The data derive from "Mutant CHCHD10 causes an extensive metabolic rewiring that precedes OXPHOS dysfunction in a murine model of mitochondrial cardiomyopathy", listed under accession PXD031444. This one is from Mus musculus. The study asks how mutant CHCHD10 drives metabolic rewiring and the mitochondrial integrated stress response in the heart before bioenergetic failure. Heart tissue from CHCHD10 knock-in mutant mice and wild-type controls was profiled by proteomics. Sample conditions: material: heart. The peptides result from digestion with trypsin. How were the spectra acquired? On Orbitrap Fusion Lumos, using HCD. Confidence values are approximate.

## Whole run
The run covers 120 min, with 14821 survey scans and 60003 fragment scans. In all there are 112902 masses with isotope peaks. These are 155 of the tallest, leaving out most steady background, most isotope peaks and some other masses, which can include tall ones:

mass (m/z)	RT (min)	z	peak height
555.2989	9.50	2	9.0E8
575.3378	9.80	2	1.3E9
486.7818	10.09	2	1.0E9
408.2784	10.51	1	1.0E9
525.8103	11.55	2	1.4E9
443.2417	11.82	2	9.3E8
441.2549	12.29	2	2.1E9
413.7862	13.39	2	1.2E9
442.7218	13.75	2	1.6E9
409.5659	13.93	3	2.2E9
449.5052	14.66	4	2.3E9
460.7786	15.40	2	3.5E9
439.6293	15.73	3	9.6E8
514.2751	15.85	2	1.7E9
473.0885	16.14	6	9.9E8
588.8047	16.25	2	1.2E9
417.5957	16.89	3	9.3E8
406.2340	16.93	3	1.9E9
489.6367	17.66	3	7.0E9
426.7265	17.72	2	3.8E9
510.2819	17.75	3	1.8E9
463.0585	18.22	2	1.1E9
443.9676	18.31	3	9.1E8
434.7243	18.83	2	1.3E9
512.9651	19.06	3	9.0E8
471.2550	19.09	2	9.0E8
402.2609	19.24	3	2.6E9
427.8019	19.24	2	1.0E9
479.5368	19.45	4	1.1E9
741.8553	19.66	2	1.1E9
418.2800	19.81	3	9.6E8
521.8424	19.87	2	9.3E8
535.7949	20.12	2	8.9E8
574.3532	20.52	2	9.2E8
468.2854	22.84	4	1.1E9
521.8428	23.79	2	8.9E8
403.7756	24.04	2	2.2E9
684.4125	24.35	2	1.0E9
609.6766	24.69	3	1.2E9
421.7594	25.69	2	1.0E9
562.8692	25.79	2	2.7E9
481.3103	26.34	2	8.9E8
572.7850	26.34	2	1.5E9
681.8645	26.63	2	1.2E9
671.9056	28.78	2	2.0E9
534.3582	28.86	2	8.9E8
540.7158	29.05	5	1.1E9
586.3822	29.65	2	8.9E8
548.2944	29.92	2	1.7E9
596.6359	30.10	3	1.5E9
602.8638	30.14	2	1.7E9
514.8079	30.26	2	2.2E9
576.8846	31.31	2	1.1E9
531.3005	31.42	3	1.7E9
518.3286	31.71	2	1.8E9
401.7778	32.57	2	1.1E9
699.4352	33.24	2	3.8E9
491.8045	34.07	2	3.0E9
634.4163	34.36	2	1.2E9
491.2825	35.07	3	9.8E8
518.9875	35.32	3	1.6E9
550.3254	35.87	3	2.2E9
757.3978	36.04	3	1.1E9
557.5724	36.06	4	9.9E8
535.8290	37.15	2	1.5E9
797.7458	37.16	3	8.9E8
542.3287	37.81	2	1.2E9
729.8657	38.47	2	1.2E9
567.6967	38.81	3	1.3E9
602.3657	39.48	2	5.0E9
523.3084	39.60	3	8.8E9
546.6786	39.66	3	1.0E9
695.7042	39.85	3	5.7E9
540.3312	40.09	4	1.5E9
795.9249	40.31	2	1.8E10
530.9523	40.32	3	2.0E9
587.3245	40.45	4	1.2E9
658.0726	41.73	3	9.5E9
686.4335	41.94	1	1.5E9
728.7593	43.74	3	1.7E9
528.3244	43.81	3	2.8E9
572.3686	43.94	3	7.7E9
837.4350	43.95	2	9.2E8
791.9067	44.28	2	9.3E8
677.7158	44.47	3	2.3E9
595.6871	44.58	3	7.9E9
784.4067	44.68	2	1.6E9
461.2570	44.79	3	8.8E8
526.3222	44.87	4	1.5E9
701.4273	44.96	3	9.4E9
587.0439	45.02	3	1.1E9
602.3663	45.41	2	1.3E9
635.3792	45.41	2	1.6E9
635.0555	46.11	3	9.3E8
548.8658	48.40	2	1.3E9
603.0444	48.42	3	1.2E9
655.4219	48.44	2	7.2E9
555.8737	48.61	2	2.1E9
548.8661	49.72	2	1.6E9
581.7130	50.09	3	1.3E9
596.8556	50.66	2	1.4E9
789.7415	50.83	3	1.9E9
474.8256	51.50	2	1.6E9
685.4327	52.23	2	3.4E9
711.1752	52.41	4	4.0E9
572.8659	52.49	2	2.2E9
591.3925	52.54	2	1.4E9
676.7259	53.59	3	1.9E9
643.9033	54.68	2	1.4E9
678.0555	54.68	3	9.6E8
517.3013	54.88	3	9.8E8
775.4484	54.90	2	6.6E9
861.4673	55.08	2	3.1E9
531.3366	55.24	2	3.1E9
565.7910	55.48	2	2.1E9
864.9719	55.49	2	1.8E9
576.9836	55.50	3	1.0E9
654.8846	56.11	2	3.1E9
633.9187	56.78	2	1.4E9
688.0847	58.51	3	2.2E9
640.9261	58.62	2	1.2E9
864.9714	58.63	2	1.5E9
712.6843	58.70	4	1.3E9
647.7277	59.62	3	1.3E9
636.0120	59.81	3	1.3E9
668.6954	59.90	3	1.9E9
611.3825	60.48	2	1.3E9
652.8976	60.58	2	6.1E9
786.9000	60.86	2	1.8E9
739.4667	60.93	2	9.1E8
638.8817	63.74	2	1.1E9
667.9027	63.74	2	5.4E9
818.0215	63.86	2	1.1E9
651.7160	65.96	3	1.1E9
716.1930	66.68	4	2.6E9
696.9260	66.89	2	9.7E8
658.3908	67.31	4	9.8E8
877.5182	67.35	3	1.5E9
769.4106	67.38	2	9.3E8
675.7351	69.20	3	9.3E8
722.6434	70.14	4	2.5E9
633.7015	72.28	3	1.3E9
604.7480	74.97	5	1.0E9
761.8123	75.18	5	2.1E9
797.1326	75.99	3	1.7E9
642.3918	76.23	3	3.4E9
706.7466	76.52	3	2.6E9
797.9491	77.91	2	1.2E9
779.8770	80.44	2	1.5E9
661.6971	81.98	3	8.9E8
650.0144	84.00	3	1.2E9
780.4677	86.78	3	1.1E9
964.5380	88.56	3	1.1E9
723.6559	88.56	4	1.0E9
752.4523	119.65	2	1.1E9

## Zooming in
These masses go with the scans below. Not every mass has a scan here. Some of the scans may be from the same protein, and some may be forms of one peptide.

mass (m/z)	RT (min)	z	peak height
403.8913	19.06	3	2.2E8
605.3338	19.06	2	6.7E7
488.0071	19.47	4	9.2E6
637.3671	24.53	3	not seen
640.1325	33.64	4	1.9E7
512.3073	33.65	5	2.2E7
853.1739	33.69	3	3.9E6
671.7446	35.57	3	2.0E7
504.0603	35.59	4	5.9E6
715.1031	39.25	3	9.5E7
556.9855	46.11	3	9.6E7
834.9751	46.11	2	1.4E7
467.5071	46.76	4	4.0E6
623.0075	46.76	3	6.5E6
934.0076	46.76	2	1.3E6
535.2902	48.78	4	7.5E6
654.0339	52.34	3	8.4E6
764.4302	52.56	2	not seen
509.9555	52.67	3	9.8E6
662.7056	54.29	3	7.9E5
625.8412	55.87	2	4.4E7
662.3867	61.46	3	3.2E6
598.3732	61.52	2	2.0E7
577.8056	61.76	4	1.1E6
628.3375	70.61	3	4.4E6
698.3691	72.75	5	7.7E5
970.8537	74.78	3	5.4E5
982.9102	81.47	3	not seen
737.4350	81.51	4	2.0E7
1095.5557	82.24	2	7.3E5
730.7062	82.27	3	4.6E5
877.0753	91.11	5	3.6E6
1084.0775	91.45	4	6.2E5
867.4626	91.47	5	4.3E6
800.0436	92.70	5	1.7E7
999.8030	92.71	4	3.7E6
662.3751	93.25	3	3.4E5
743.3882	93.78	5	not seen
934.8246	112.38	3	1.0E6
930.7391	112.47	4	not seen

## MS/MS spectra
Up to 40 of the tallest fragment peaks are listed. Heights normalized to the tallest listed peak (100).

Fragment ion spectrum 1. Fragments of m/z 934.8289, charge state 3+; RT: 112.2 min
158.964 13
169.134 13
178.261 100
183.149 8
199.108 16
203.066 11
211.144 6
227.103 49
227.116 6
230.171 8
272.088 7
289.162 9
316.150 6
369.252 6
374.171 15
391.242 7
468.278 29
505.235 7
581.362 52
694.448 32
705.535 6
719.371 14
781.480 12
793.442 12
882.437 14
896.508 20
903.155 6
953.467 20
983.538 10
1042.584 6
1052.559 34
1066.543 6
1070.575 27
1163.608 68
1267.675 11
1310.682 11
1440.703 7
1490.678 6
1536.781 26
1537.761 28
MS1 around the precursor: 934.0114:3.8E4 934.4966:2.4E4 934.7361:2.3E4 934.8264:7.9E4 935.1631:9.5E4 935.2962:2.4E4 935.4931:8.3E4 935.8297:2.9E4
Suggested sequence: (+304.21)-YILSDSSPVPEFPLAYLTSENR
How sure: highly likely, 90%
Source protein: Carnitine O-palmitoyltransferase 2, mitochondrial (Cpt2, P52825)
Marked peaks: 1163.608 = y10 | 581.362 = b2 | 227.103 = int(PE) | 1052.559 = b7-H2O | 694.448 = b3 | 468.278 = b1 | 1070.575 = b7 | 1536.781 = y13 | 896.508 = b5 | 953.467 = y8 | 199.108 = int(PE-CO) | 374.171 = int(PEF) | 882.437 = y7 | 719.371 = y6 | 781.480 = b4 | 1310.682 = y11 | 203.066 = int(SD) | 983.538 = b6 | 289.162 = y2 | 183.149 = int(PL-CO) | 505.235 = y4 | 1066.543 = y9 | 316.150 = int(LSD) | 211.144 = int(PL)

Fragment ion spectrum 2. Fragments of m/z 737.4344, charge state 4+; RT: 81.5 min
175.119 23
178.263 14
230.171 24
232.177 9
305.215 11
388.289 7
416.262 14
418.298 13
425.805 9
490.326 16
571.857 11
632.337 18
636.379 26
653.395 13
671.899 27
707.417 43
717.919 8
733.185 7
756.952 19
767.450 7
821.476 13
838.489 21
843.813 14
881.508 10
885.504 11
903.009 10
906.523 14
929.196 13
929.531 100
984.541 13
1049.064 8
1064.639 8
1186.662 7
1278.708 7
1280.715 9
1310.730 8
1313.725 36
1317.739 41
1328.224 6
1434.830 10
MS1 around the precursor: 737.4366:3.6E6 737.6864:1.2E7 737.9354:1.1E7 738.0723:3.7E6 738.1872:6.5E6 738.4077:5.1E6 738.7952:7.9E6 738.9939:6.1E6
Suggested sequence: (+304.21)-LK(+304.21)EYEAAVEQLK(+304.21)SEQIR
How sure: almost certain, 99%
Source protein: ATPase family AAA domain-containing protein 3A (Atad3a, Q925I1)
Marked peaks: 707.417 = b7 2+ | 671.899 = b6 2+ | 636.379 = b5 2+ | 175.119 = y1 | 838.489 = y12 2+ | 756.952 = b8 2+ | 632.337 = y5 | 490.326 = b3 2+ | 416.262 = y3 | 843.813 = y16 3+ | 984.541 = y14 2+ | 418.298 = b1 | 653.395 = y8 2+ | 821.476 = b9 2+ | 305.215 = tag ion | 885.504 = b10 2+ | 571.857 = b4 2+ | 903.009 = y13 2+ | 1434.830 = y9 | 425.805 = b2 2+ | 1064.639 = y6 | 1049.064 = y15 2+ | 717.919 = y9 2+ | 767.450 = y10 2+

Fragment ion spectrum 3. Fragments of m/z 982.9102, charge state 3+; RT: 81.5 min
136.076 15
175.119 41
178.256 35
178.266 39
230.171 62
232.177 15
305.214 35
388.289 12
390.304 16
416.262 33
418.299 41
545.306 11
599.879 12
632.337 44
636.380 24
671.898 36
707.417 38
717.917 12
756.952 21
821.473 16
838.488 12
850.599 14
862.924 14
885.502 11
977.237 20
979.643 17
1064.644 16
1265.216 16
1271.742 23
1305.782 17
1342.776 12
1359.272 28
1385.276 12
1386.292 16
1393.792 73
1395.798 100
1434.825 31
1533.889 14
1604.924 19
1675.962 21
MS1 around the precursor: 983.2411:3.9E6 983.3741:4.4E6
Same neutral mass as scan 2, at another charge and at about the same time. The peaks in common include scan 2's b10 2+, y1, y3, y5, y6, y9, y9 2+ and y12 2+.
Suggested sequence: (+304.21)-LK(+304.21)EYEAAVEQLK(+304.21)SEQIR
How sure: almost certain, 99%
Source protein: ATPase family AAA domain-containing protein 3A (Atad3a, Q925I1)
Marked peaks: 632.337 = y5 | 175.119 = y1 | 418.299 = b1 | 707.417 = b7 2+ | 671.898 = b6 2+ | 305.214 = tag ion | 416.262 = y3 | 1434.825 = y9 | 636.380 = b5 2+ | 1271.742 = b5 | 1675.962 = y12 | 756.952 = b8 2+ | 977.237 = prec-NH3 3+ | 1604.924 = y11 | 1305.782 = y8 | 979.643 = b3 | 390.304 = a1 | 1265.216 = y16 2+ | 821.473 = b9 2+ | 1064.644 = y6 | 136.076 = imm(Y) | 1533.889 = y10 | 850.599 = b2 | 717.917 = y9 2+ | 1342.776 = b6 | 838.488 = y12 2+ | 545.306 = y4 | 885.502 = b10 2+

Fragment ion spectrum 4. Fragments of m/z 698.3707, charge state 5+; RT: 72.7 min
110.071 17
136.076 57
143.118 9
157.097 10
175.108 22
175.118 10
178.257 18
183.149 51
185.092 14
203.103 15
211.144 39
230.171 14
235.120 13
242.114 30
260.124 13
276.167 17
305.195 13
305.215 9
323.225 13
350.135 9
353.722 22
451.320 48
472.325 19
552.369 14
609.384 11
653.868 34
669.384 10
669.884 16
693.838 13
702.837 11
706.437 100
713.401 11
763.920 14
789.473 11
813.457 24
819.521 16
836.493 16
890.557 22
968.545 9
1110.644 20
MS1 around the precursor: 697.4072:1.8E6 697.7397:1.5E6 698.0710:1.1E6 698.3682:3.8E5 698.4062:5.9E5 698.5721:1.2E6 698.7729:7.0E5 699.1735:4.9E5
Suggested sequence: (+304.21)-TTGIVMDSGDGVTHTVPIYEGYALPHAILR
How sure: about even, 60%
Other candidates: other, about even, 40%
Source protein: Actin, cytoplasmic 2 (Actg1, P63260) (or a close relative), if the peptide is right
Marked peaks: 706.437 = y6 | 136.076 = imm(Y) | 353.722 = y6 2+ | 890.557 = y8 | 1110.644 = y10 | 472.325 = y4 | 110.071 = imm(H) | 819.521 = y7 | 305.195 = y5 2+ | 609.384 = y5 | 175.118 = y1 | 350.135 = int(YEG) | 305.215 = tag ion

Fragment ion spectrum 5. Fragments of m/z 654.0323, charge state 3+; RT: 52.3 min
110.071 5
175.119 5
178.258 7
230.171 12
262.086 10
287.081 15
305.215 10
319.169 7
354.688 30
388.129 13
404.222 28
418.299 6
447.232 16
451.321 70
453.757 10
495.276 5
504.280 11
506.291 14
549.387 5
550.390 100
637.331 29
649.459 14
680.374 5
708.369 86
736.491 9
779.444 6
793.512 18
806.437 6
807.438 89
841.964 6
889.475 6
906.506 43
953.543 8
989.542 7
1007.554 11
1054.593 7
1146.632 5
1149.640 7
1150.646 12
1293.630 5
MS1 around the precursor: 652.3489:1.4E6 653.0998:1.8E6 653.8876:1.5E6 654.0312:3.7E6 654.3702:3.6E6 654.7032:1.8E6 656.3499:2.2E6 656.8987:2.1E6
Suggested sequence: (+304.21)-SNMAVVTC(+57.02)GSVVK(+304.21)
How sure: almost certain, 99%
Source protein: Stromal cell-derived factor 2 (Sdf2, Q9DCT5)
Marked peaks: 550.390 = y2 | 807.438 = b5 | 708.369 = b4 | 451.321 = y1 | 906.506 = b6 | 637.331 = b3 | 793.512 = y5 | 506.291 = b2 | 649.459 = y3 | 1007.554 = b7 | 262.086 = int(TC(+57.02)) | 305.215 = tag ion | 736.491 = y4 | 953.543 = y6 | 1054.593 = y7 | 989.542 = b7-H2O | 779.444 = a5 | 889.475 = b6-NH3 | 1293.630 = b10-H2O | 680.374 = a4

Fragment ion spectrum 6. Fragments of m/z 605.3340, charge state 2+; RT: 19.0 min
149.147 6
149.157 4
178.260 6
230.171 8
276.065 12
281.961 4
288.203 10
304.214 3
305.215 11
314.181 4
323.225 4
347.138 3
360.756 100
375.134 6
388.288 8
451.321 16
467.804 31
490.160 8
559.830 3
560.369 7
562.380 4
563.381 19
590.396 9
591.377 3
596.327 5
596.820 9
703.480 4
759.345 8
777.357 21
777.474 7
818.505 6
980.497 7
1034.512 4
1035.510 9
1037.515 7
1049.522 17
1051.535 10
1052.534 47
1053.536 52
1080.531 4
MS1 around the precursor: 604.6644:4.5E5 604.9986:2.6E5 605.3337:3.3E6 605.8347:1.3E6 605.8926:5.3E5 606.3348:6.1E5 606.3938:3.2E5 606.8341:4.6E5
Suggested sequence: C(+57.02)DVDIRK(+304.21)
How sure: highly likely, 90%
Source protein: Actin, cytoplasmic 2 (Actg1, P63260) (or a close relative)
Marked peaks: 467.804 = y5 2+ | 451.321 = y1 | 276.065 = b2 | 305.215 = tag ion | 596.820 = prec-NH3 2+ | 590.396 = y2-NH3 | 490.160 = b4 | 759.345 = b6 | 375.134 = b3 | 818.505 = y4-NH3 | 596.327 = prec-H2O 2+ | 703.480 = y3-NH3 | 347.138 = a3

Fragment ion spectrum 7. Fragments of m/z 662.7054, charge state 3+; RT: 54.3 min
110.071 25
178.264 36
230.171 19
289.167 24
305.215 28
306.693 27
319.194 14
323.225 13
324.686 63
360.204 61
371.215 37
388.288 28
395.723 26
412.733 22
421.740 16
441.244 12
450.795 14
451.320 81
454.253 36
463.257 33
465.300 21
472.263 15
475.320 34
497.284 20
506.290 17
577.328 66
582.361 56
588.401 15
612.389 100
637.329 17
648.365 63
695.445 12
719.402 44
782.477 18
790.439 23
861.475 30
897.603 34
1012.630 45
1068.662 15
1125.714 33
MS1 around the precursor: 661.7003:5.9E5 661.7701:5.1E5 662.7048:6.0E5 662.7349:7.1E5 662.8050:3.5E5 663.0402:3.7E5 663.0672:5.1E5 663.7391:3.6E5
Suggested sequence: (+304.21)-GIHETTFNSIMK(+304.21)
How sure: almost certain, 99%
Source protein: Actin, cytoplasmic 2 (Actg1, P63260) (or a close relative)
Marked peaks: 451.320 = y1 | 582.361 = y2 | 371.215 = b4 2+ | 475.320 = b2 | 463.257 = b6-H2O 2+ | 305.215 = tag ion | 306.693 = b3 2+ | 110.071 = imm(H) | 412.733 = b5-H2O 2+ | 782.477 = y4 | 637.329 = b9-H2O 2+ | 421.740 = b5 2+ | 472.263 = b6 2+ | 695.445 = y3

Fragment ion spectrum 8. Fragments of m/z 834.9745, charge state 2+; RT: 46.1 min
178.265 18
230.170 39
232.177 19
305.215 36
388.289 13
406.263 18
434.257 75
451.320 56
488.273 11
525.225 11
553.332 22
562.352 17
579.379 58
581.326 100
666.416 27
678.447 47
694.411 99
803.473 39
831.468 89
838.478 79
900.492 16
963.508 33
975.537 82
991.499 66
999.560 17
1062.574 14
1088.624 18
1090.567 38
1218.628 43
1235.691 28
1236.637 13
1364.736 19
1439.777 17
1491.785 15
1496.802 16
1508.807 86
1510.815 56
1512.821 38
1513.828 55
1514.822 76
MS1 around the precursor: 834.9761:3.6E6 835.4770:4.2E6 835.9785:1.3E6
Suggested sequence: (+304.21)-EFLHC(+57.02)VQK(+304.21)
How sure: almost certain, 99%
Source protein: Carnitine O-palmitoyltransferase 2, mitochondrial (Cpt2, P52825)
Marked peaks: 581.326 = b2 | 694.411 = b3 | 831.468 = b4 | 975.537 = y5 | 838.478 = y4 | 434.257 = b1 | 991.499 = b5 | 579.379 = y2 | 451.320 = y1 | 678.447 = y3 | 1218.628 = b7 | 803.473 = a4 | 1090.567 = b6 | 305.215 = tag ion | 963.508 = a5 | 1235.691 = y7 | 666.416 = a3 | 553.332 = a2 | 406.263 = a1 | 1088.624 = y6 | 562.352 = y2-NH3 | 1062.574 = a6 | 525.225 = int(HC(+57.02)VQ) | 488.273 = y5 2+

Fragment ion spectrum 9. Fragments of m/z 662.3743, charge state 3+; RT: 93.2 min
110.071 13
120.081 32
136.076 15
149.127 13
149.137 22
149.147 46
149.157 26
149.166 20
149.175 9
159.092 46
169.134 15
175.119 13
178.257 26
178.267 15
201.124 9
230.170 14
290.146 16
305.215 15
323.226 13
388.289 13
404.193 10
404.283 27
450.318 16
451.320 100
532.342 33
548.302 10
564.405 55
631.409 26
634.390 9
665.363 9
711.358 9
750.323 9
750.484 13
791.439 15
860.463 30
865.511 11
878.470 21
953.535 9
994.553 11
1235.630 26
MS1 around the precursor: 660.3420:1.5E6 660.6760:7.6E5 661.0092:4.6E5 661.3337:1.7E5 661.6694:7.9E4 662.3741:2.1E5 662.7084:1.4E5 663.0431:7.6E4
Suggested sequence: (+304.21)-VQVC(+57.02)SIEDWLK(+304.21)
How sure: almost certain, 99%
Source protein: F-box and leucine-rich protein 22 (Fbxl22, Q8C7B6)
Marked peaks: 451.320 = y1 | 564.405 = y2 | 159.092 = imm(W) | 532.342 = b2 | 860.463 = b5-H2O | 404.283 = b1 | 1235.630 = b8 | 631.409 = b3 | 878.470 = b5 | 791.439 = b4 | 305.215 = tag ion | 750.484 = y3 | 865.511 = y4 | 994.553 = y5 | 201.124 = int(SI)

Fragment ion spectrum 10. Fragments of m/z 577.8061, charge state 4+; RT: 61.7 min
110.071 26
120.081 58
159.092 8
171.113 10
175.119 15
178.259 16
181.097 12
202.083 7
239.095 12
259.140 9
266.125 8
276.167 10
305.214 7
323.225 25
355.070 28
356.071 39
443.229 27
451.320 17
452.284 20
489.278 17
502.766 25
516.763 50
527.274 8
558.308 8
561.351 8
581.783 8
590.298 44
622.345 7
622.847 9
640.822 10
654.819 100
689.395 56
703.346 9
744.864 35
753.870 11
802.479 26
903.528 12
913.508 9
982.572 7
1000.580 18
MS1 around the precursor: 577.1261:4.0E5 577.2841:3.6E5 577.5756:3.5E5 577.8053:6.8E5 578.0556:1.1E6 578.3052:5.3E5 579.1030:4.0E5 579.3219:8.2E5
Suggested sequence: (+304.21)-HQSGGNFFEPTLLSNVTR
How sure: almost certain, 99%
Source protein: Succinate-semialdehyde dehydrogenase, mitochondrial (Aldh5a1, Q8BWF0)
Marked peaks: 654.819 = b9 2+ | 120.081 = imm(F) | 689.395 = y6 | 516.763 = b7 2+ | 590.298 = b8 2+ | 744.864 = b11-H2O 2+ | 443.229 = b6 2+ | 802.479 = y7 | 110.071 = imm(H) | 1000.580 = y9 | 489.278 = y4 | 175.119 = y1 | 903.528 = y8 | 753.870 = b11 2+ | 276.167 = y2 | 259.140 = y2-NH3 | 703.346 = b10 2+ | 581.783 = b8-NH3 2+ | 202.083 = int(SN) | 982.572 = y9-H2O | 305.214 = tag ion

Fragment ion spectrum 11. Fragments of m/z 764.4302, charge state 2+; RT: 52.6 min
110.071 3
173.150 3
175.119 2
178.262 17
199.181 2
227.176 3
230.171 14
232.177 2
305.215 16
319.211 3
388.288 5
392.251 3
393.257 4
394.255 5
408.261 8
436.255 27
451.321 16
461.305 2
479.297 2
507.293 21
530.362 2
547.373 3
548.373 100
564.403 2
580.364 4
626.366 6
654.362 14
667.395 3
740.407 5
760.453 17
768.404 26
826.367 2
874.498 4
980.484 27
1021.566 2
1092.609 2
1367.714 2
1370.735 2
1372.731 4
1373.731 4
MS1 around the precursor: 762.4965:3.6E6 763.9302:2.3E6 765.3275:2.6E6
Suggested sequence: (+304.21)-MAFNPDPK(+304.21)
How sure: almost certain, 99%
Source protein: Carnitine O-palmitoyltransferase 2, mitochondrial (Cpt2, P52825)
Marked peaks: 548.373 = y2 | 980.484 = b6 | 436.255 = b1 | 768.404 = b4 | 507.293 = b2 | 760.453 = y4 | 451.321 = y1 | 305.215 = tag ion | 654.362 = b3 | 408.261 = a1 | 626.366 = a3 | 740.407 = a4 | 874.498 = y5 | 479.297 = a2 | 1021.566 = y6 | 1092.609 = y7 | 530.362 = y2-H2O

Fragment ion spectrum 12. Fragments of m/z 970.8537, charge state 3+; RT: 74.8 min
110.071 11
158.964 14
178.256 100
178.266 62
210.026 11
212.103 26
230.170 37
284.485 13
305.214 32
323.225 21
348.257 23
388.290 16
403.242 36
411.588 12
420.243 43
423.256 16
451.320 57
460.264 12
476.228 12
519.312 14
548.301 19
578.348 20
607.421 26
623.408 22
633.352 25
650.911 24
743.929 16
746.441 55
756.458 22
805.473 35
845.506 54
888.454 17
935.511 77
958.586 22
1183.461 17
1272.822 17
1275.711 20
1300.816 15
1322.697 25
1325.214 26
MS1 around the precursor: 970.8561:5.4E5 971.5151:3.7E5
Suggested sequence: no confident match

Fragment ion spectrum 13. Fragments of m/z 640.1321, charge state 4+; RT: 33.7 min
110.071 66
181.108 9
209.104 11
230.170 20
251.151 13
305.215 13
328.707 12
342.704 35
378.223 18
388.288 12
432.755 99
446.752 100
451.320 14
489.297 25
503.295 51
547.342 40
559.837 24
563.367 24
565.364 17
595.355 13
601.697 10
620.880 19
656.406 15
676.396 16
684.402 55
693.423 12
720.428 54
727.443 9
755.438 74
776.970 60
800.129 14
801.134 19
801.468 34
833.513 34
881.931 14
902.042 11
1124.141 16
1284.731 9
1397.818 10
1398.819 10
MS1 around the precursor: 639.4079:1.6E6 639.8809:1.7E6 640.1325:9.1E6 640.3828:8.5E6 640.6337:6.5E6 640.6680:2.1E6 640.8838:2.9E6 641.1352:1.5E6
Suggested sequence: (+304.21)-ELHAHLLAQDK(+304.21)QNK(+304.21)
How sure: almost certain, 99%
Source protein: Carnitine O-palmitoyltransferase 2, mitochondrial (Cpt2, P52825)
Marked peaks: 446.752 = b5 2+ | 755.438 = b4 | 110.071 = imm(H) | 776.970 = y8 2+ | 684.402 = b3 | 720.428 = y7 2+ | 503.295 = b6 2+ | 547.342 = b2 | 342.704 = b3 2+ | 833.513 = y9 2+ | 559.837 = b7 2+ | 563.367 = y4 2+ | 620.880 = y5 2+ | 378.223 = b4 2+ | 565.364 = y2 | 676.396 = y3-NH3 | 656.406 = a3 | 451.320 = y1 | 305.215 = tag ion | 595.355 = b8 2+ | 251.151 = int(LH) | 693.423 = y3 | 902.042 = y10 2+ | 209.104 = int(HA) | 601.697 = y10 3+ | 727.443 = a4 | 181.108 = int(HA-CO)

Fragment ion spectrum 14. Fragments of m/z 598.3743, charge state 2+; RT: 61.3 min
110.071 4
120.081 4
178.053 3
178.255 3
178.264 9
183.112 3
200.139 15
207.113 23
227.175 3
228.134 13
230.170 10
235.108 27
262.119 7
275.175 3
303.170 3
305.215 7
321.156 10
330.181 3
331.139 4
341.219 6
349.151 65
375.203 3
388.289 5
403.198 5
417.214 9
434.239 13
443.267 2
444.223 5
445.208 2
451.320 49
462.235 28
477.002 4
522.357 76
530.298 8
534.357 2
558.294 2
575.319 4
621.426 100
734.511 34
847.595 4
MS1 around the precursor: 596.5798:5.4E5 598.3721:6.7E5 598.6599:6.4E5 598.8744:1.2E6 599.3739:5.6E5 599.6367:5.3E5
Suggested sequence: SFNLIVAK(+304.21)
How sure: almost certain, 99%
Source protein: Carnitine O-palmitoyltransferase 2, mitochondrial (Cpt2, P52825)
Marked peaks: 621.426 = y3 | 522.357 = y2 | 349.151 = b3 | 451.320 = y1 | 734.511 = y4 | 462.235 = b4 | 235.108 = b2 | 207.113 = a2 | 200.139 = int(NL-CO) | 228.134 = int(NL) | 434.239 = a4 | 321.156 = a3 | 305.215 = tag ion | 262.119 = int(FN) | 341.219 = int(NLI) | 444.223 = b4-H2O | 120.081 = imm(F) | 331.139 = b3-H2O | 847.595 = y5 | 575.319 = b5 | 375.203 = int(FNL) | 227.175 = int(LI) | 445.208 = b4-NH3 | 558.294 = b5-NH3

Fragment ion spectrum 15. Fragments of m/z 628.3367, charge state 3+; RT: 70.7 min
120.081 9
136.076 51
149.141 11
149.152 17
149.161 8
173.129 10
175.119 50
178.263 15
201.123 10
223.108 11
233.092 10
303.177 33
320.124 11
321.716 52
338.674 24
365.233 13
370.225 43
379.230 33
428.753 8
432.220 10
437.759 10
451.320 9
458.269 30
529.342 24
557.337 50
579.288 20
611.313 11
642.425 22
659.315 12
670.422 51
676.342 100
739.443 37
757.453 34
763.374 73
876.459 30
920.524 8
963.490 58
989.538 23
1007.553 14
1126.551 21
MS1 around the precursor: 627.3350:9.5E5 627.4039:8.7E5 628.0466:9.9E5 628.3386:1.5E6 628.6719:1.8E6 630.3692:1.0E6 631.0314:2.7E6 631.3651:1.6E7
Suggested sequence: (+304.21)-H(+15.99)VISYSLSPFEQR
How sure: highly likely, 90%
Source protein: Cytochrome b-c1 complex subunit 8 (Uqcrq, Q9CQ69)
Marked peaks: 676.342 = y5 | 763.374 = y6 | 963.490 = y8 | 670.422 = b3 | 136.076 = imm(Y) | 557.337 = b2 | 175.119 = y1 | 370.225 = b4-H2O 2+ | 739.443 = b4-H2O | 757.453 = b4 | 379.230 = b4 2+ | 303.177 = y2 | 876.459 = y7 | 458.269 = b1 | 529.342 = a2 | 338.674 = y5 2+ | 989.538 = b6-H2O | 642.425 = a3 | 1126.551 = y9 | 579.288 = y4 | 1007.553 = b6 | 659.315 = y5-NH3 | 201.123 = int(IS) | 173.129 = int(IS-CO) | 432.220 = y3 | 120.081 = imm(F) | 920.524 = b5

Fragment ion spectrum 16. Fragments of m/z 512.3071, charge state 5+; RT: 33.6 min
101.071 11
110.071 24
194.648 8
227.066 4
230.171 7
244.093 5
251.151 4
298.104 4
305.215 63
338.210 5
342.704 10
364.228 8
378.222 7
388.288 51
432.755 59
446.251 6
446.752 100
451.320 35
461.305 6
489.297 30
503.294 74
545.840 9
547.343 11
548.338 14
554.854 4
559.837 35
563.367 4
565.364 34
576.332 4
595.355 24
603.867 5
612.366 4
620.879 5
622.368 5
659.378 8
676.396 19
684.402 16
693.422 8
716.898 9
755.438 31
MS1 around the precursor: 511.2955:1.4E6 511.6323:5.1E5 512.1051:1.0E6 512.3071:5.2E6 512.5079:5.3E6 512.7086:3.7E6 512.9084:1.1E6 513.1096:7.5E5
Same neutral mass as scan 13, at another charge and at about the same time. The peaks in common include scan 13's b6 2+, b7 2+, b8 2+, y1, y2, y3, y4 2+ and y5 2+.
Suggested sequence: (+304.21)-ELHAHLLAQDK(+304.21)QNK(+304.21)
How sure: almost certain, 99%
Source protein: Carnitine O-palmitoyltransferase 2, mitochondrial (Cpt2, P52825)
Marked peaks: 446.752 = b5 2+ | 503.294 = b6 2+ | 305.215 = tag ion | 559.837 = b7 2+ | 451.320 = y1 | 565.364 = y2 | 755.438 = b4 | 110.071 = imm(H) | 595.355 = b8 2+ | 676.396 = y3-NH3 | 684.402 = b3 | 548.338 = y2-NH3 | 547.343 = b2 | 101.071 = imm(Q) | 342.704 = b3 2+ | 716.898 = b10 2+ | 659.378 = b9 2+ | 693.422 = y3 | 378.222 = b4 2+ | 622.368 = b11 3+ | 620.879 = y5 2+ | 244.093 = int(QD) | 563.367 = y4 2+ | 554.854 = y4-NH3 2+ | 612.366 = y5-NH3 2+ | 251.151 = int(LH)

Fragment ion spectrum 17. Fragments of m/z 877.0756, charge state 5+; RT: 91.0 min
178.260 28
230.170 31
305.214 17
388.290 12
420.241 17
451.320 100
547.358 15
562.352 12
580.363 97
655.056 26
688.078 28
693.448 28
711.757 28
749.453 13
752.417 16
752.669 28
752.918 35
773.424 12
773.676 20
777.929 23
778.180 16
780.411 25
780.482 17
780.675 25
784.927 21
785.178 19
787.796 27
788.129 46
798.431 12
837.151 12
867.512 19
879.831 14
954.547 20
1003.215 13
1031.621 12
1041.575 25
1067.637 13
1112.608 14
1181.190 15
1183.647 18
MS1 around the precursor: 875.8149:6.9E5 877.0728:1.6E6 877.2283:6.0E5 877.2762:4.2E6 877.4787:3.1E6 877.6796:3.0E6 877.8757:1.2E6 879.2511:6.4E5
Suggested sequence: (+304.21)-DIK(+304.21)EK(+304.21)LC(+57.02)YVALDFEQEMATAASSSSLEK(+304.21) at M+1
How sure: highly likely, 90%
Other candidates: (+304.21)-DIK(+304.21)EK(+304.21)LC(+57.02)YVALDFEQ(+0.98)EMATAASSSSLEK(+304.21), less likely, 5%
The 1 Da shift has two readings: isotope or deamidation.
Source protein: Actin, cytoplasmic 2 (Actg1, P63260) (or a close relative)
Marked peaks (best match): 451.320 = y1 | 580.363 = y2 | 788.129 = b12 3+ iso1 | 711.757 = b10 3+ | 693.448 = y3 | 688.078 = b9 3+ | 787.796 = b12 3+ | 655.056 = b8 3+ | 1041.575 = y7 | 954.547 = y6 | 867.512 = y5 | 1183.647 = y9 | 420.241 = b1 | 305.214 = tag ion | 780.482 = y4 | 1181.190 = b12 2+ | 547.358 = b6 3+ | 1112.608 = y8 | 879.831 = b14 3+ | 749.453 = b11 3+ | 562.352 = y2-H2O | 1031.621 = b9 2+

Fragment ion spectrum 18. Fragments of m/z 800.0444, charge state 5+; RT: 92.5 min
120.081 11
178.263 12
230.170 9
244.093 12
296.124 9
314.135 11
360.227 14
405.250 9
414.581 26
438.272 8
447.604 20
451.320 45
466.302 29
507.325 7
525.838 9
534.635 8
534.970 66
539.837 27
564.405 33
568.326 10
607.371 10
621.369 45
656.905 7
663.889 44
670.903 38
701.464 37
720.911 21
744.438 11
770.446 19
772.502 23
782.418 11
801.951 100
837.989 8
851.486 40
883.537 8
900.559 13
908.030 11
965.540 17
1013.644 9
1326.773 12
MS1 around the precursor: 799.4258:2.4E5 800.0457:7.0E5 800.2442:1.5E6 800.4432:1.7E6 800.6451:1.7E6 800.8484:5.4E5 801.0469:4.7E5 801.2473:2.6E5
Suggested sequence: (+304.21)-K(+304.21)GHFYVFDVLDQDGNIVNPSEIQAHLK(+304.21)
How sure: almost certain, 99%
Source protein: Carnitine O-palmitoyltransferase 2, mitochondrial (Cpt2, P52825)
Marked peaks: 801.951 = b8 2+ | 534.970 = b8 3+ | 451.320 = y1 | 621.369 = b5 2+ | 663.889 = y9 2+ | 851.486 = b9 2+ | 670.903 = b6 2+ | 701.464 = y3 | 564.405 = y2 | 466.302 = b3 2+ | 539.837 = b4 2+ | 414.581 = b5 3+ | 772.502 = y4 | 720.911 = y10 2+ | 447.604 = b6 3+ | 770.446 = y11 2+ | 965.540 = b11 2+ | 360.227 = b4 3+ | 900.559 = y5 | 244.093 = int(DQ) | 1326.773 = y9 | 908.030 = b10 2+ | 120.081 = imm(F) | 744.438 = b7 2+ | 314.135 = int(PSE) | 1013.644 = y6 | 296.124 = int(PSE-H2O) | 883.537 = y5-NH3 | 507.325 = y6 2+

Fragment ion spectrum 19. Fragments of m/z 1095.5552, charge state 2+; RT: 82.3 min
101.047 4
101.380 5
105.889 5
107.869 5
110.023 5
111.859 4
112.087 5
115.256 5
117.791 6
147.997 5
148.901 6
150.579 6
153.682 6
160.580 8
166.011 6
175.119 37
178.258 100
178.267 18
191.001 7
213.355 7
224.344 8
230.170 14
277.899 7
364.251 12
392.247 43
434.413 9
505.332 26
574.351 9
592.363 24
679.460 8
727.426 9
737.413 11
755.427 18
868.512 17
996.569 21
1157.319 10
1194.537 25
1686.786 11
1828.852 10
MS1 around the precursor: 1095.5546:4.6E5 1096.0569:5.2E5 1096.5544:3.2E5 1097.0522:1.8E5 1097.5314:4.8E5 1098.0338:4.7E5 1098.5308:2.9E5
Suggested sequence: (+304.21)-SISYIQPNTVC(+57.02)FWDR
How sure: almost certain, 99%
Source protein: Myeloid-associated differentiation marker (Myadm, O35682)
Marked peaks: 392.247 = b1 | 175.119 = y1 | 505.332 = b2 | 1194.537 = y9 | 592.363 = b3 | 996.569 = b6 | 755.427 = b4 | 868.512 = b5 | 364.251 = a1 | 737.413 = b4-H2O | 574.351 = b3-H2O | 112.087 = imm(R-NH3)

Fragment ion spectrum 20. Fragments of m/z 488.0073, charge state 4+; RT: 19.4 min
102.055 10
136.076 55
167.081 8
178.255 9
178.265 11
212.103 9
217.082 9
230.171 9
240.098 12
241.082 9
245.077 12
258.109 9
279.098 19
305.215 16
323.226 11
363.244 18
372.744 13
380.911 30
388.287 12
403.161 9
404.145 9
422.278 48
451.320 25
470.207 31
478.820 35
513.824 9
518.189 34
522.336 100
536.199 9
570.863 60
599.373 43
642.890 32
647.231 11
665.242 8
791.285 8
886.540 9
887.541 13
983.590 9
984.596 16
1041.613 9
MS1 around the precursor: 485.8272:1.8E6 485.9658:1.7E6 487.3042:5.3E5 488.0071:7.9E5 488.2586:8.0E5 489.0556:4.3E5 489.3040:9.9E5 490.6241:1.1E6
Suggested sequence: QEYDESGPSIVHRK(+304.21)
How sure: almost certain, 99%
Source protein: Actin, cytoplasmic 2 (Actg1, P63260) (or a close relative)
Marked peaks: 522.336 = y6 2+ | 570.863 = y7 2+ | 136.076 = imm(Y) | 422.278 = y4 2+ | 599.373 = y8 2+ | 478.820 = y5 2+ | 518.189 = b4-H2O | 642.890 = y9 2+ | 380.911 = y7 3+ | 451.320 = y1 | 279.098 = int(YD) | 305.215 = tag ion | 372.744 = y3 2+ | 245.077 = int(DE) | 240.098 = b2-H2O | 647.231 = b5-H2O | 102.055 = imm(E) | 536.199 = b4 | 258.109 = b2 | 217.082 = int(ES) | 404.145 = b3-NH3 | 403.161 = b3-H2O | 241.082 = b2-NH3 | 513.824 = y6-NH3 2+ | 791.285 = b7-H2O | 665.242 = b5

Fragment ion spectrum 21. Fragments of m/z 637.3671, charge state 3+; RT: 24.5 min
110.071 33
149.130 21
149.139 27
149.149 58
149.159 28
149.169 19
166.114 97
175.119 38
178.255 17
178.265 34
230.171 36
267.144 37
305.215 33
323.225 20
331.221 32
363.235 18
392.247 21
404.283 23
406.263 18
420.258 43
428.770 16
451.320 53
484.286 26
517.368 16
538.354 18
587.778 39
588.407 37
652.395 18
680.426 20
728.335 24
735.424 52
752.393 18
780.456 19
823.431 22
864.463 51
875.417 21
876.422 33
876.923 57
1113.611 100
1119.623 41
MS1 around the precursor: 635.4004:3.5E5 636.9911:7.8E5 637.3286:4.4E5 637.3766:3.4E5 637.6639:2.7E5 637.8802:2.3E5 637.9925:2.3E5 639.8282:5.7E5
Suggested sequence: (+304.21)-VIAHNQYQNSK(+304.21)
How sure: almost certain, 99%
Source protein: 5-formyltetrahydrofolate cyclo-ligase (Mthfsl, L7N466)
Marked peaks: 1113.611 = b7-NH3 | 451.320 = y1 | 420.258 = b5 2+ | 588.407 = b3 | 305.215 = tag ion | 110.071 = imm(H) | 484.286 = b6 2+ | 404.283 = b1 | 780.456 = y4 | 363.235 = b4 2+ | 652.395 = y3 | 538.354 = y2 | 517.368 = b2

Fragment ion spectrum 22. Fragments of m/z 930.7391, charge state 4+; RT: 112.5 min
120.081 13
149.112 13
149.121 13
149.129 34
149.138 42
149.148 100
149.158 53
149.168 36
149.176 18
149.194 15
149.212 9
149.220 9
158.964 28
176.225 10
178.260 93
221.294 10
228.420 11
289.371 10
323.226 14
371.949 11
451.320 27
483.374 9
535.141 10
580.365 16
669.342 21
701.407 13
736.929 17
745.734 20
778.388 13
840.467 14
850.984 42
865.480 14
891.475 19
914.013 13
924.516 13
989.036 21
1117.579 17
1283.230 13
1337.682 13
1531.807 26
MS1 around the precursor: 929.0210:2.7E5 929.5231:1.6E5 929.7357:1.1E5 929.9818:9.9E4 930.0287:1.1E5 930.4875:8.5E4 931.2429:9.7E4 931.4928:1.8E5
Suggested sequence: (+304.21)-EK(+304.21)LC(+57.02)YVALDFEQEMATAASSSSLEK(+304.21)
How sure: highly likely, 90%
Source protein: Actin, cytoplasmic 2 (Actg1, P63260) (or a close relative)
Marked peaks: 850.984 = b9 2+ | 451.320 = y1 | 989.036 = b11 2+ | 736.929 = b7 2+ | 1117.579 = b13 2+ | 580.365 = y2 | 924.516 = b10 2+ | 120.081 = imm(F) | 701.407 = b6 2+

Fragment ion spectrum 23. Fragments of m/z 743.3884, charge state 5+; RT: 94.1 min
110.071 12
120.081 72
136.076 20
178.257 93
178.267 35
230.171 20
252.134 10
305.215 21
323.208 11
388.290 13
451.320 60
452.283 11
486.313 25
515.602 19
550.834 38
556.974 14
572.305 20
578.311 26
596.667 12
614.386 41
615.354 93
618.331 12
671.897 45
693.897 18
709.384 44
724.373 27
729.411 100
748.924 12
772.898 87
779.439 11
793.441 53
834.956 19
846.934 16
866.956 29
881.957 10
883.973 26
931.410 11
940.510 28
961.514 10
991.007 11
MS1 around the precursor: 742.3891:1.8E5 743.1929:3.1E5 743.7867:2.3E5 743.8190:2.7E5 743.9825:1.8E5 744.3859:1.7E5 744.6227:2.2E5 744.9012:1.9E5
Suggested sequence: unknown

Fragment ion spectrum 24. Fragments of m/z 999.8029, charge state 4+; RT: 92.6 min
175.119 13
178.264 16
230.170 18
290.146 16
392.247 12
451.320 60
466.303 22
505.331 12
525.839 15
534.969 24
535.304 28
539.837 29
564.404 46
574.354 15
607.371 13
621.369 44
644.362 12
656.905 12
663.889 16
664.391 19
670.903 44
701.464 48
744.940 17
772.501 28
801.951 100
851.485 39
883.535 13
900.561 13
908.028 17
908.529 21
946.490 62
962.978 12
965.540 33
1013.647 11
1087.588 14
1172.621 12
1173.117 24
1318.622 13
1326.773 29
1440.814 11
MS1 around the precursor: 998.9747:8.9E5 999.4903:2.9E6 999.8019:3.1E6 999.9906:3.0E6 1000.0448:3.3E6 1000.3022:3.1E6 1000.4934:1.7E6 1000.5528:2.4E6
Same neutral mass as scan 18, at another charge and at about the same time. The peaks in common include scan 18's y1, y2, y3, y4, y5, y6, y9 and y9 2+.
Suggested sequence: (+304.21)-K(+304.21)GHFYVFDVLDQDGNIVNPSEIQAHLK(+304.21)
How sure: almost certain, 99%
Source protein: Carnitine O-palmitoyltransferase 2, mitochondrial (Cpt2, P52825)
Marked peaks: 801.951 = b8 2+ | 451.320 = y1 | 701.464 = y3 | 564.404 = y2 | 621.369 = b5 2+ | 670.903 = b6 2+ | 851.485 = b9 2+ | 965.540 = b11 2+ | 539.837 = b4 2+ | 1326.773 = y9 | 535.304 = b8 3+ iso1 | 772.501 = y4 | 1173.117 = b15 2+ iso1 | 534.969 = b8 3+ | 466.303 = b3 2+ | 908.529 = b10 2+ iso1 | 664.391 = y9 2+ iso1 | 908.028 = b10 2+ | 663.889 = y9 2+ | 883.535 = y5-NH3 | 900.561 = y5 | 1172.621 = b15 2+ | 1440.814 = y10 | 1013.647 = y6

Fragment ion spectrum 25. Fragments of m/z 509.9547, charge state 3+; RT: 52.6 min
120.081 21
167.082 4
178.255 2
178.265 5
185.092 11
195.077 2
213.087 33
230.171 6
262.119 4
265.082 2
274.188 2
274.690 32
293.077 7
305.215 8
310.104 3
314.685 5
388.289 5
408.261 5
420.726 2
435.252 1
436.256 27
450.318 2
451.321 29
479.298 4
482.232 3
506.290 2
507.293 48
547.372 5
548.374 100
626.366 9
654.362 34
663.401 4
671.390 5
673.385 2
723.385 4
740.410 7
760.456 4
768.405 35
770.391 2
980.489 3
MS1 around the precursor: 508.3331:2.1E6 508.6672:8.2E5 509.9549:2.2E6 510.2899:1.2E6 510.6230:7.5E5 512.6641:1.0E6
Same neutral mass as scan 11, at another charge and at about the same time. The peaks in common include that scan's b1, b2, b3, b4, b6, y1, y2 and y4.
Suggested sequence: (+304.21)-MAFNPDPK(+304.21)
How sure: almost certain, 99%
Source protein: Carnitine O-palmitoyltransferase 2, mitochondrial (Cpt2, P52825)
Marked peaks: 548.374 = y2 | 507.293 = b2 | 768.405 = b4 | 654.362 = b3 | 213.087 = int(PD) | 274.690 = y2 2+ | 451.321 = y1 | 436.256 = b1 | 120.081 = imm(F) | 185.092 = int(PD-CO) | 626.366 = a3 | 305.215 = tag ion | 740.410 = a4 | 408.261 = a1 | 663.401 = y3 | 262.119 = int(FN) | 479.298 = a2 | 760.456 = y4 | 980.489 = b6

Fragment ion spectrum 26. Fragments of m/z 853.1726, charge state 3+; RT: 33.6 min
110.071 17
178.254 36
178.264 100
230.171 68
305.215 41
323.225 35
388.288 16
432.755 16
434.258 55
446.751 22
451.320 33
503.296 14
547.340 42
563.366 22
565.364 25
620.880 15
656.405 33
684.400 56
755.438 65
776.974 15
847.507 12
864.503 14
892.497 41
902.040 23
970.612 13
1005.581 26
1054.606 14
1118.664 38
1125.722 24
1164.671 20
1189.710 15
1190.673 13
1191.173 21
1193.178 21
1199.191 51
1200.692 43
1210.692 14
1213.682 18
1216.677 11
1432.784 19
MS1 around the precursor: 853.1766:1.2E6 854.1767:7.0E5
The same neutral mass as scan 16, in a different charge state and at about the same time. Recurring here: that scan's b3, b4, b5 2+, b6 2+, y1, y2, y4 2+ and y5 2+.
Suggested sequence: (+304.21)-ELHAHLLAQDK(+304.21)QNK(+304.21)
How sure: almost certain, 99%
Source protein: Carnitine O-palmitoyltransferase 2, mitochondrial (Cpt2, P52825)
Marked peaks: 755.438 = b4 | 684.400 = b3 | 434.258 = b1 | 547.340 = b2 | 305.215 = tag ion | 892.497 = b5 | 1118.664 = b7 | 451.320 = y1 | 656.405 = a3 | 1005.581 = b6 | 565.364 = y2 | 1125.722 = y4 | 902.040 = y10 2+ | 446.751 = b5 2+ | 563.366 = y4 2+ | 1432.784 = b10 | 110.071 = imm(H) | 776.974 = y8 2+ | 620.880 = y5 2+ | 1189.710 = b8 | 503.296 = b6 2+ | 864.503 = a5

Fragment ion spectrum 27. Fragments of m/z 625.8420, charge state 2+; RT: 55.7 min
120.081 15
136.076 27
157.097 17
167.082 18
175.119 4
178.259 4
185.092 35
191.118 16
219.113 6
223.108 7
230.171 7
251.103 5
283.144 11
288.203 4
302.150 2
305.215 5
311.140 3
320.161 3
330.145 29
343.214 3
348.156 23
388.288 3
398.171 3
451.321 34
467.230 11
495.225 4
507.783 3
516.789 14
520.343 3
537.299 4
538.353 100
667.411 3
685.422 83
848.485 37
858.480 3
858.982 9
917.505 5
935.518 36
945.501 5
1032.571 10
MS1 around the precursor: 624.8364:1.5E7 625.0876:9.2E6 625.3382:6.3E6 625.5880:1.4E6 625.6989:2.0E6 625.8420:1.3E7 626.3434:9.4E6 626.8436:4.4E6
Suggested sequence: AFPSYFSK(+304.21)
How sure: almost certain, 99%
Source protein: Cytochrome b-c1 complex subunit 8 (Uqcrq, Q9CQ69)
Marked peaks: 538.353 = y2 | 685.422 = y3 | 848.485 = y4 | 935.518 = y5 | 185.092 = int(PS) | 451.321 = y1 | 330.145 = int(PSY-H2O) | 136.076 = imm(Y) | 348.156 = int(PSY) | 167.082 = int(PS-H2O) | 157.097 = int(PS-CO) | 191.118 = a2 | 120.081 = imm(F) | 516.789 = y6 2+ | 283.144 = int(YF-CO) | 1032.571 = y6 | 223.108 = int(SY-CO) | 219.113 = b2 | 917.505 = y5-H2O | 305.215 = tag ion | 251.103 = int(SY) | 495.225 = int(FPSY) | 311.140 = int(YF) | 667.411 = y3-H2O | 520.343 = y2-H2O | 398.171 = int(SYF) | 507.783 = y6-H2O 2+

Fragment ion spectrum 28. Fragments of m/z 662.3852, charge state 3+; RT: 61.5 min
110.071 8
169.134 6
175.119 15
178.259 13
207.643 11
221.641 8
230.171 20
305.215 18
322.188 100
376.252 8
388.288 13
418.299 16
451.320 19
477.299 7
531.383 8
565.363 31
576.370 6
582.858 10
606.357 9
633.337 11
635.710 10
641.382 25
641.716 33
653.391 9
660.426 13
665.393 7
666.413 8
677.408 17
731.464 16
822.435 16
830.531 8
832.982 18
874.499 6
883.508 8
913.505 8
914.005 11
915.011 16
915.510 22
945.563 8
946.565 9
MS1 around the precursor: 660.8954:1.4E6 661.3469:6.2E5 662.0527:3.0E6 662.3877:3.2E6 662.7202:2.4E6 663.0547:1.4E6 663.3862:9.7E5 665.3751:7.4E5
Suggested sequence: (+304.21)-LIEAVDNM(+15.99)LTNK(+304.21)
How sure: highly likely, 90%
Source protein: EH domain-containing protein 4 (Ehd4, Q9EQP2)
Marked peaks: 565.363 = y2 | 451.320 = y1 | 305.215 = tag ion | 731.464 = b4 | 418.299 = b1 | 660.426 = b3 | 946.565 = b6 iso1 | 666.413 = y3 | 531.383 = b2 | 945.563 = b6 | 830.531 = b5

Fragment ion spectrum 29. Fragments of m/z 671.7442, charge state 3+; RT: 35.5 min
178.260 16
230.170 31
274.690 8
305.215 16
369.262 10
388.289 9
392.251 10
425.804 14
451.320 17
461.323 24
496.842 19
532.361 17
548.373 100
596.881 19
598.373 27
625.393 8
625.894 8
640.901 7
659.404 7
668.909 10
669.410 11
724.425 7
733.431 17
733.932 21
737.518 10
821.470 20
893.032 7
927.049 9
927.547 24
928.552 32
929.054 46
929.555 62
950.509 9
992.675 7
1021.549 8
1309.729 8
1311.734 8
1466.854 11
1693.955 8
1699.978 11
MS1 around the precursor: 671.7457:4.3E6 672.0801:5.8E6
Suggested sequence: (+304.21)-K(+304.21)LAAAEGSEPK(+304.21)
How sure: almost certain, 99%
Source protein: Protein phosphatase inhibitor 2 (Ppp1r2, Q9DCL8)
Marked peaks: 548.373 = y2 | 461.323 = b3 2+ | 733.932 = b9 2+ iso1 | 821.470 = y5 | 496.842 = b4 2+ | 596.881 = b6 2+ | 451.320 = y1 | 733.431 = b9 2+ | 532.361 = b5 2+ | 305.215 = tag ion | 425.804 = b2 2+ | 669.410 = b8 2+ iso1 | 369.262 = b1 2+ | 737.518 = b1 | 668.909 = b8 2+ | 950.509 = y6 | 625.894 = b7 2+ iso1 | 625.393 = b7 2+ | 274.690 = y2 2+ | 1021.549 = y7 | 724.425 = b9-H2O 2+ | 992.675 = b4 | 659.404 = y3-H2O

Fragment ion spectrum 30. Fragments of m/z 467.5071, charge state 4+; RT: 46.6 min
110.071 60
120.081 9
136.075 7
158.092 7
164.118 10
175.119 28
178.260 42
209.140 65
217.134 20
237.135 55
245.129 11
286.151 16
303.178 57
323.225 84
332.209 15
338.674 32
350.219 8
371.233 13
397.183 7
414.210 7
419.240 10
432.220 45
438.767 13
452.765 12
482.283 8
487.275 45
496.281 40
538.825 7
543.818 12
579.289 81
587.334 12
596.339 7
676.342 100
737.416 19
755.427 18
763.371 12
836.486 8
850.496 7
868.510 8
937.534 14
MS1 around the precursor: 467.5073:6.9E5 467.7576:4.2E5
Compared with scan 15, this peptide measures about 15.99 Da lighter. Shared peaks include that scan's y1, y2, y3, y4, y5, y5 2+ and y6. Moved by the same mass, divided by the ion's charge: scan 15's b4 2+ to 371.233.
Suggested sequence: (+304.21)-HVISYSLSPFEQR
How sure: almost certain, 99%
Source protein: Cytochrome b-c1 complex subunit 8 (Uqcrq, Q9CQ69)
Marked peaks: 676.342 = y5 | 579.289 = y4 | 110.071 = imm(H) | 303.178 = y2 | 432.220 = y3 | 487.275 = b6-H2O 2+ | 496.281 = b6 2+ | 338.674 = y5 2+ | 175.119 = y1 | 217.134 = int(PF-CO) | 286.151 = y2-NH3 | 371.233 = b4 2+ | 452.765 = b5 2+ | 587.334 = b8-H2O 2+ | 763.371 = y6 | 543.818 = b7-H2O 2+ | 245.129 = int(PF) | 120.081 = imm(F) | 414.210 = y3-H2O | 596.339 = b8 2+ | 136.075 = imm(Y) | 158.092 = y1-NH3

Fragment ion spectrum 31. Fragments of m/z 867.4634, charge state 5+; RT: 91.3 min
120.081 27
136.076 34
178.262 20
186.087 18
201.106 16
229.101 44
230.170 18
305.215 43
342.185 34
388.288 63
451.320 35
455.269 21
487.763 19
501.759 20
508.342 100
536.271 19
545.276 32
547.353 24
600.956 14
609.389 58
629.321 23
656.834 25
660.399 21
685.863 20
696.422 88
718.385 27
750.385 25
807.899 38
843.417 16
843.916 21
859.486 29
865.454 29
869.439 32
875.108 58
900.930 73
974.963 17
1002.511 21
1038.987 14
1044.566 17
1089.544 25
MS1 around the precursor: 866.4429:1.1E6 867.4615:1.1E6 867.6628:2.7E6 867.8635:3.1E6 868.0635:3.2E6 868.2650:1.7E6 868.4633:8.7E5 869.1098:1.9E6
Suggested sequence: (+304.21)-FHEFHSPALEDADFENK(+304.21)PMILLVGQYSTGK(+304.21)
How sure: almost certain, 99%
Source protein: EH domain-containing protein 4 (Ehd4, Q9EQP2)
Marked peaks: 508.342 = y2 | 696.422 = y4 | 900.930 = b13 2+ | 875.108 = b17 3+ | 609.389 = y3 | 229.101 = int(PM) | 305.215 = tag ion | 807.899 = b11 2+ | 451.320 = y1 | 136.076 = imm(Y) | 342.185 = int(PMI) | 545.276 = b6 2+ | 859.486 = y5 | 865.454 = b4 | 718.385 = b3 | 120.081 = imm(F) | 750.385 = b10 2+ | 1089.544 = b6 | 547.353 = int(NK(+304.21)) | 629.321 = b8 2+ | 843.916 = b12 2+ iso1 | 455.269 = int(PMIL) | 1002.511 = b5 | 685.863 = b9 2+ | 501.759 = b5 2+ | 536.271 = b6-H2O 2+ | 186.087 = int(GQ) | 1044.566 = y7 | 201.106 = int(PM-CO) | 843.417 = b12 2+ | 1038.987 = b15 2+ | 600.956 = b13 3+

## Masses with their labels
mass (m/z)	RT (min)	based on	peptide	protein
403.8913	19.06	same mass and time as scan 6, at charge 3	C(+57.02)DVDIRK(+304.21)	Actg1 (or a close relative)
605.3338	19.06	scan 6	C(+57.02)DVDIRK(+304.21)	Actg1 (or a close relative)
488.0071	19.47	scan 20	QEYDESGPSIVHRK(+304.21)	Actg1 (or a close relative)
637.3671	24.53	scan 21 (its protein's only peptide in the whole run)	(+304.21)-VIAHNQYQNSK(+304.21)	Mthfsl (rests on one peptide)
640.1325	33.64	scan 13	(+304.21)-ELHAHLLAQDK(+304.21)QNK(+304.21)	Cpt2
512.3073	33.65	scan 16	(+304.21)-ELHAHLLAQDK(+304.21)QNK(+304.21)	Cpt2
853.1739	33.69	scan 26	(+304.21)-ELHAHLLAQDK(+304.21)QNK(+304.21)	Cpt2
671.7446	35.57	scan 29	(+304.21)-K(+304.21)LAAAEGSEPK(+304.21)	Ppp1r2
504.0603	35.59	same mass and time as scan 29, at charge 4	(+304.21)-K(+304.21)LAAAEGSEPK(+304.21)	Ppp1r2
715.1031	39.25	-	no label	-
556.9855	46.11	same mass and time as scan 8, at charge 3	(+304.21)-EFLHC(+57.02)VQK(+304.21)	Cpt2
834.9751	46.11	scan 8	(+304.21)-EFLHC(+57.02)VQK(+304.21)	Cpt2
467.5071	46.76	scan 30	(+304.21)-HVISYSLSPFEQR	Uqcrq
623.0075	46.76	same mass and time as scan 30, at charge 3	(+304.21)-HVISYSLSPFEQR	Uqcrq
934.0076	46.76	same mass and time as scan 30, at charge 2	(+304.21)-HVISYSLSPFEQR	Uqcrq
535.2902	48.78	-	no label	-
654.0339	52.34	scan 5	(+304.21)-SNMAVVTC(+57.02)GSVVK(+304.21)	Sdf2
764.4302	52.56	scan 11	(+304.21)-MAFNPDPK(+304.21)	Cpt2
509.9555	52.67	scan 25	(+304.21)-MAFNPDPK(+304.21)	Cpt2
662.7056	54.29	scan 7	(+304.21)-GIHETTFNSIMK(+304.21)	Actg1 (or a close relative)
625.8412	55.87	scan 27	AFPSYFSK(+304.21)	Uqcrq
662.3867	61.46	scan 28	(+304.21)-LIEAVDNM(+15.99)LTNK(+304.21)	Ehd4
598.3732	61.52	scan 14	SFNLIVAK(+304.21)	Cpt2
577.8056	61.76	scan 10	(+304.21)-HQSGGNFFEPTLLSNVTR	Aldh5a1
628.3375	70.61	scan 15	(+304.21)-H(+15.99)VISYSLSPFEQR	Uqcrq
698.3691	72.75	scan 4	(+304.21)-TTGIVMDSGDGVTHTVPIYEGYALPHAILR (uncertain)	Actg1 (or a close relative), if the peptide is right
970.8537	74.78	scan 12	no label	-
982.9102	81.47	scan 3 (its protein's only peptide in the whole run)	(+304.21)-LK(+304.21)EYEAAVEQLK(+304.21)SEQIR	Atad3a (rests on one peptide)
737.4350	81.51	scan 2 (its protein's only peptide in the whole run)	(+304.21)-LK(+304.21)EYEAAVEQLK(+304.21)SEQIR	Atad3a (rests on one peptide)
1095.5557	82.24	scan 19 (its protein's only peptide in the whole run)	(+304.21)-SISYIQPNTVC(+57.02)FWDR	Myadm (rests on one peptide)
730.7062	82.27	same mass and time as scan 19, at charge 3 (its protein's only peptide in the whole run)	(+304.21)-SISYIQPNTVC(+57.02)FWDR	Myadm (rests on one peptide)
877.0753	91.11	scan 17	(+304.21)-DIK(+304.21)EK(+304.21)LC(+57.02)YVALDFEQEMATAASSSSLEK(+304.21) at M+1	Actg1 (or a close relative)
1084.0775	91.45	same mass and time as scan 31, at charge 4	(+304.21)-FHEFHSPALEDADFENK(+304.21)PMILLVGQYSTGK(+304.21)	Ehd4
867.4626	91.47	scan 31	(+304.21)-FHEFHSPALEDADFENK(+304.21)PMILLVGQYSTGK(+304.21)	Ehd4
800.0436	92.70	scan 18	(+304.21)-K(+304.21)GHFYVFDVLDQDGNIVNPSEIQAHLK(+304.21)	Cpt2
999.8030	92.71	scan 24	(+304.21)-K(+304.21)GHFYVFDVLDQDGNIVNPSEIQAHLK(+304.21)	Cpt2
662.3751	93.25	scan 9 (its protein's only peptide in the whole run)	(+304.21)-VQVC(+57.02)SIEDWLK(+304.21)	Fbxl22 (rests on one peptide)
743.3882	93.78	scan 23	no label	-
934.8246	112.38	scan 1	(+304.21)-YILSDSSPVPEFPLAYLTSENR	Cpt2
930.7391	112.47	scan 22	(+304.21)-EK(+304.21)LC(+57.02)YVALDFEQEMATAASSSSLEK(+304.21)	Actg1 (or a close relative)

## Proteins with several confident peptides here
- Scans 1, 8, 11, 13, 14, 16, 18, 24, 25 and 26: 6 peptides of Carnitine O-palmitoyltransferase 2, mitochondrial (Cpt2, P52825). These scans cover residues 94-107, 135-142, 248-296, 355-362 and 635-642 of its 658 residues.
- Scans 6, 7, 17, 20 and 22: 5 peptides of Actin, cytoplasmic 2 (Actg1, P63260). These scans cover residues 211-238, 273-291 and 360-373 of its 375 residues. Each could also come from a close relative. Scan 4 may belong here too.
- Scans 15, 27 and 30: 2 peptides of Cytochrome b-c1 complex subunit 8 (Uqcrq, Q9CQ69). These scans cover residues 13-33 of its 82 residues.
- Scans 28 and 31: 2 peptides of EH domain-containing protein 4 (Ehd4, Q9EQP2). These scans cover residues 45-74 and 381-392 of its 541 residues.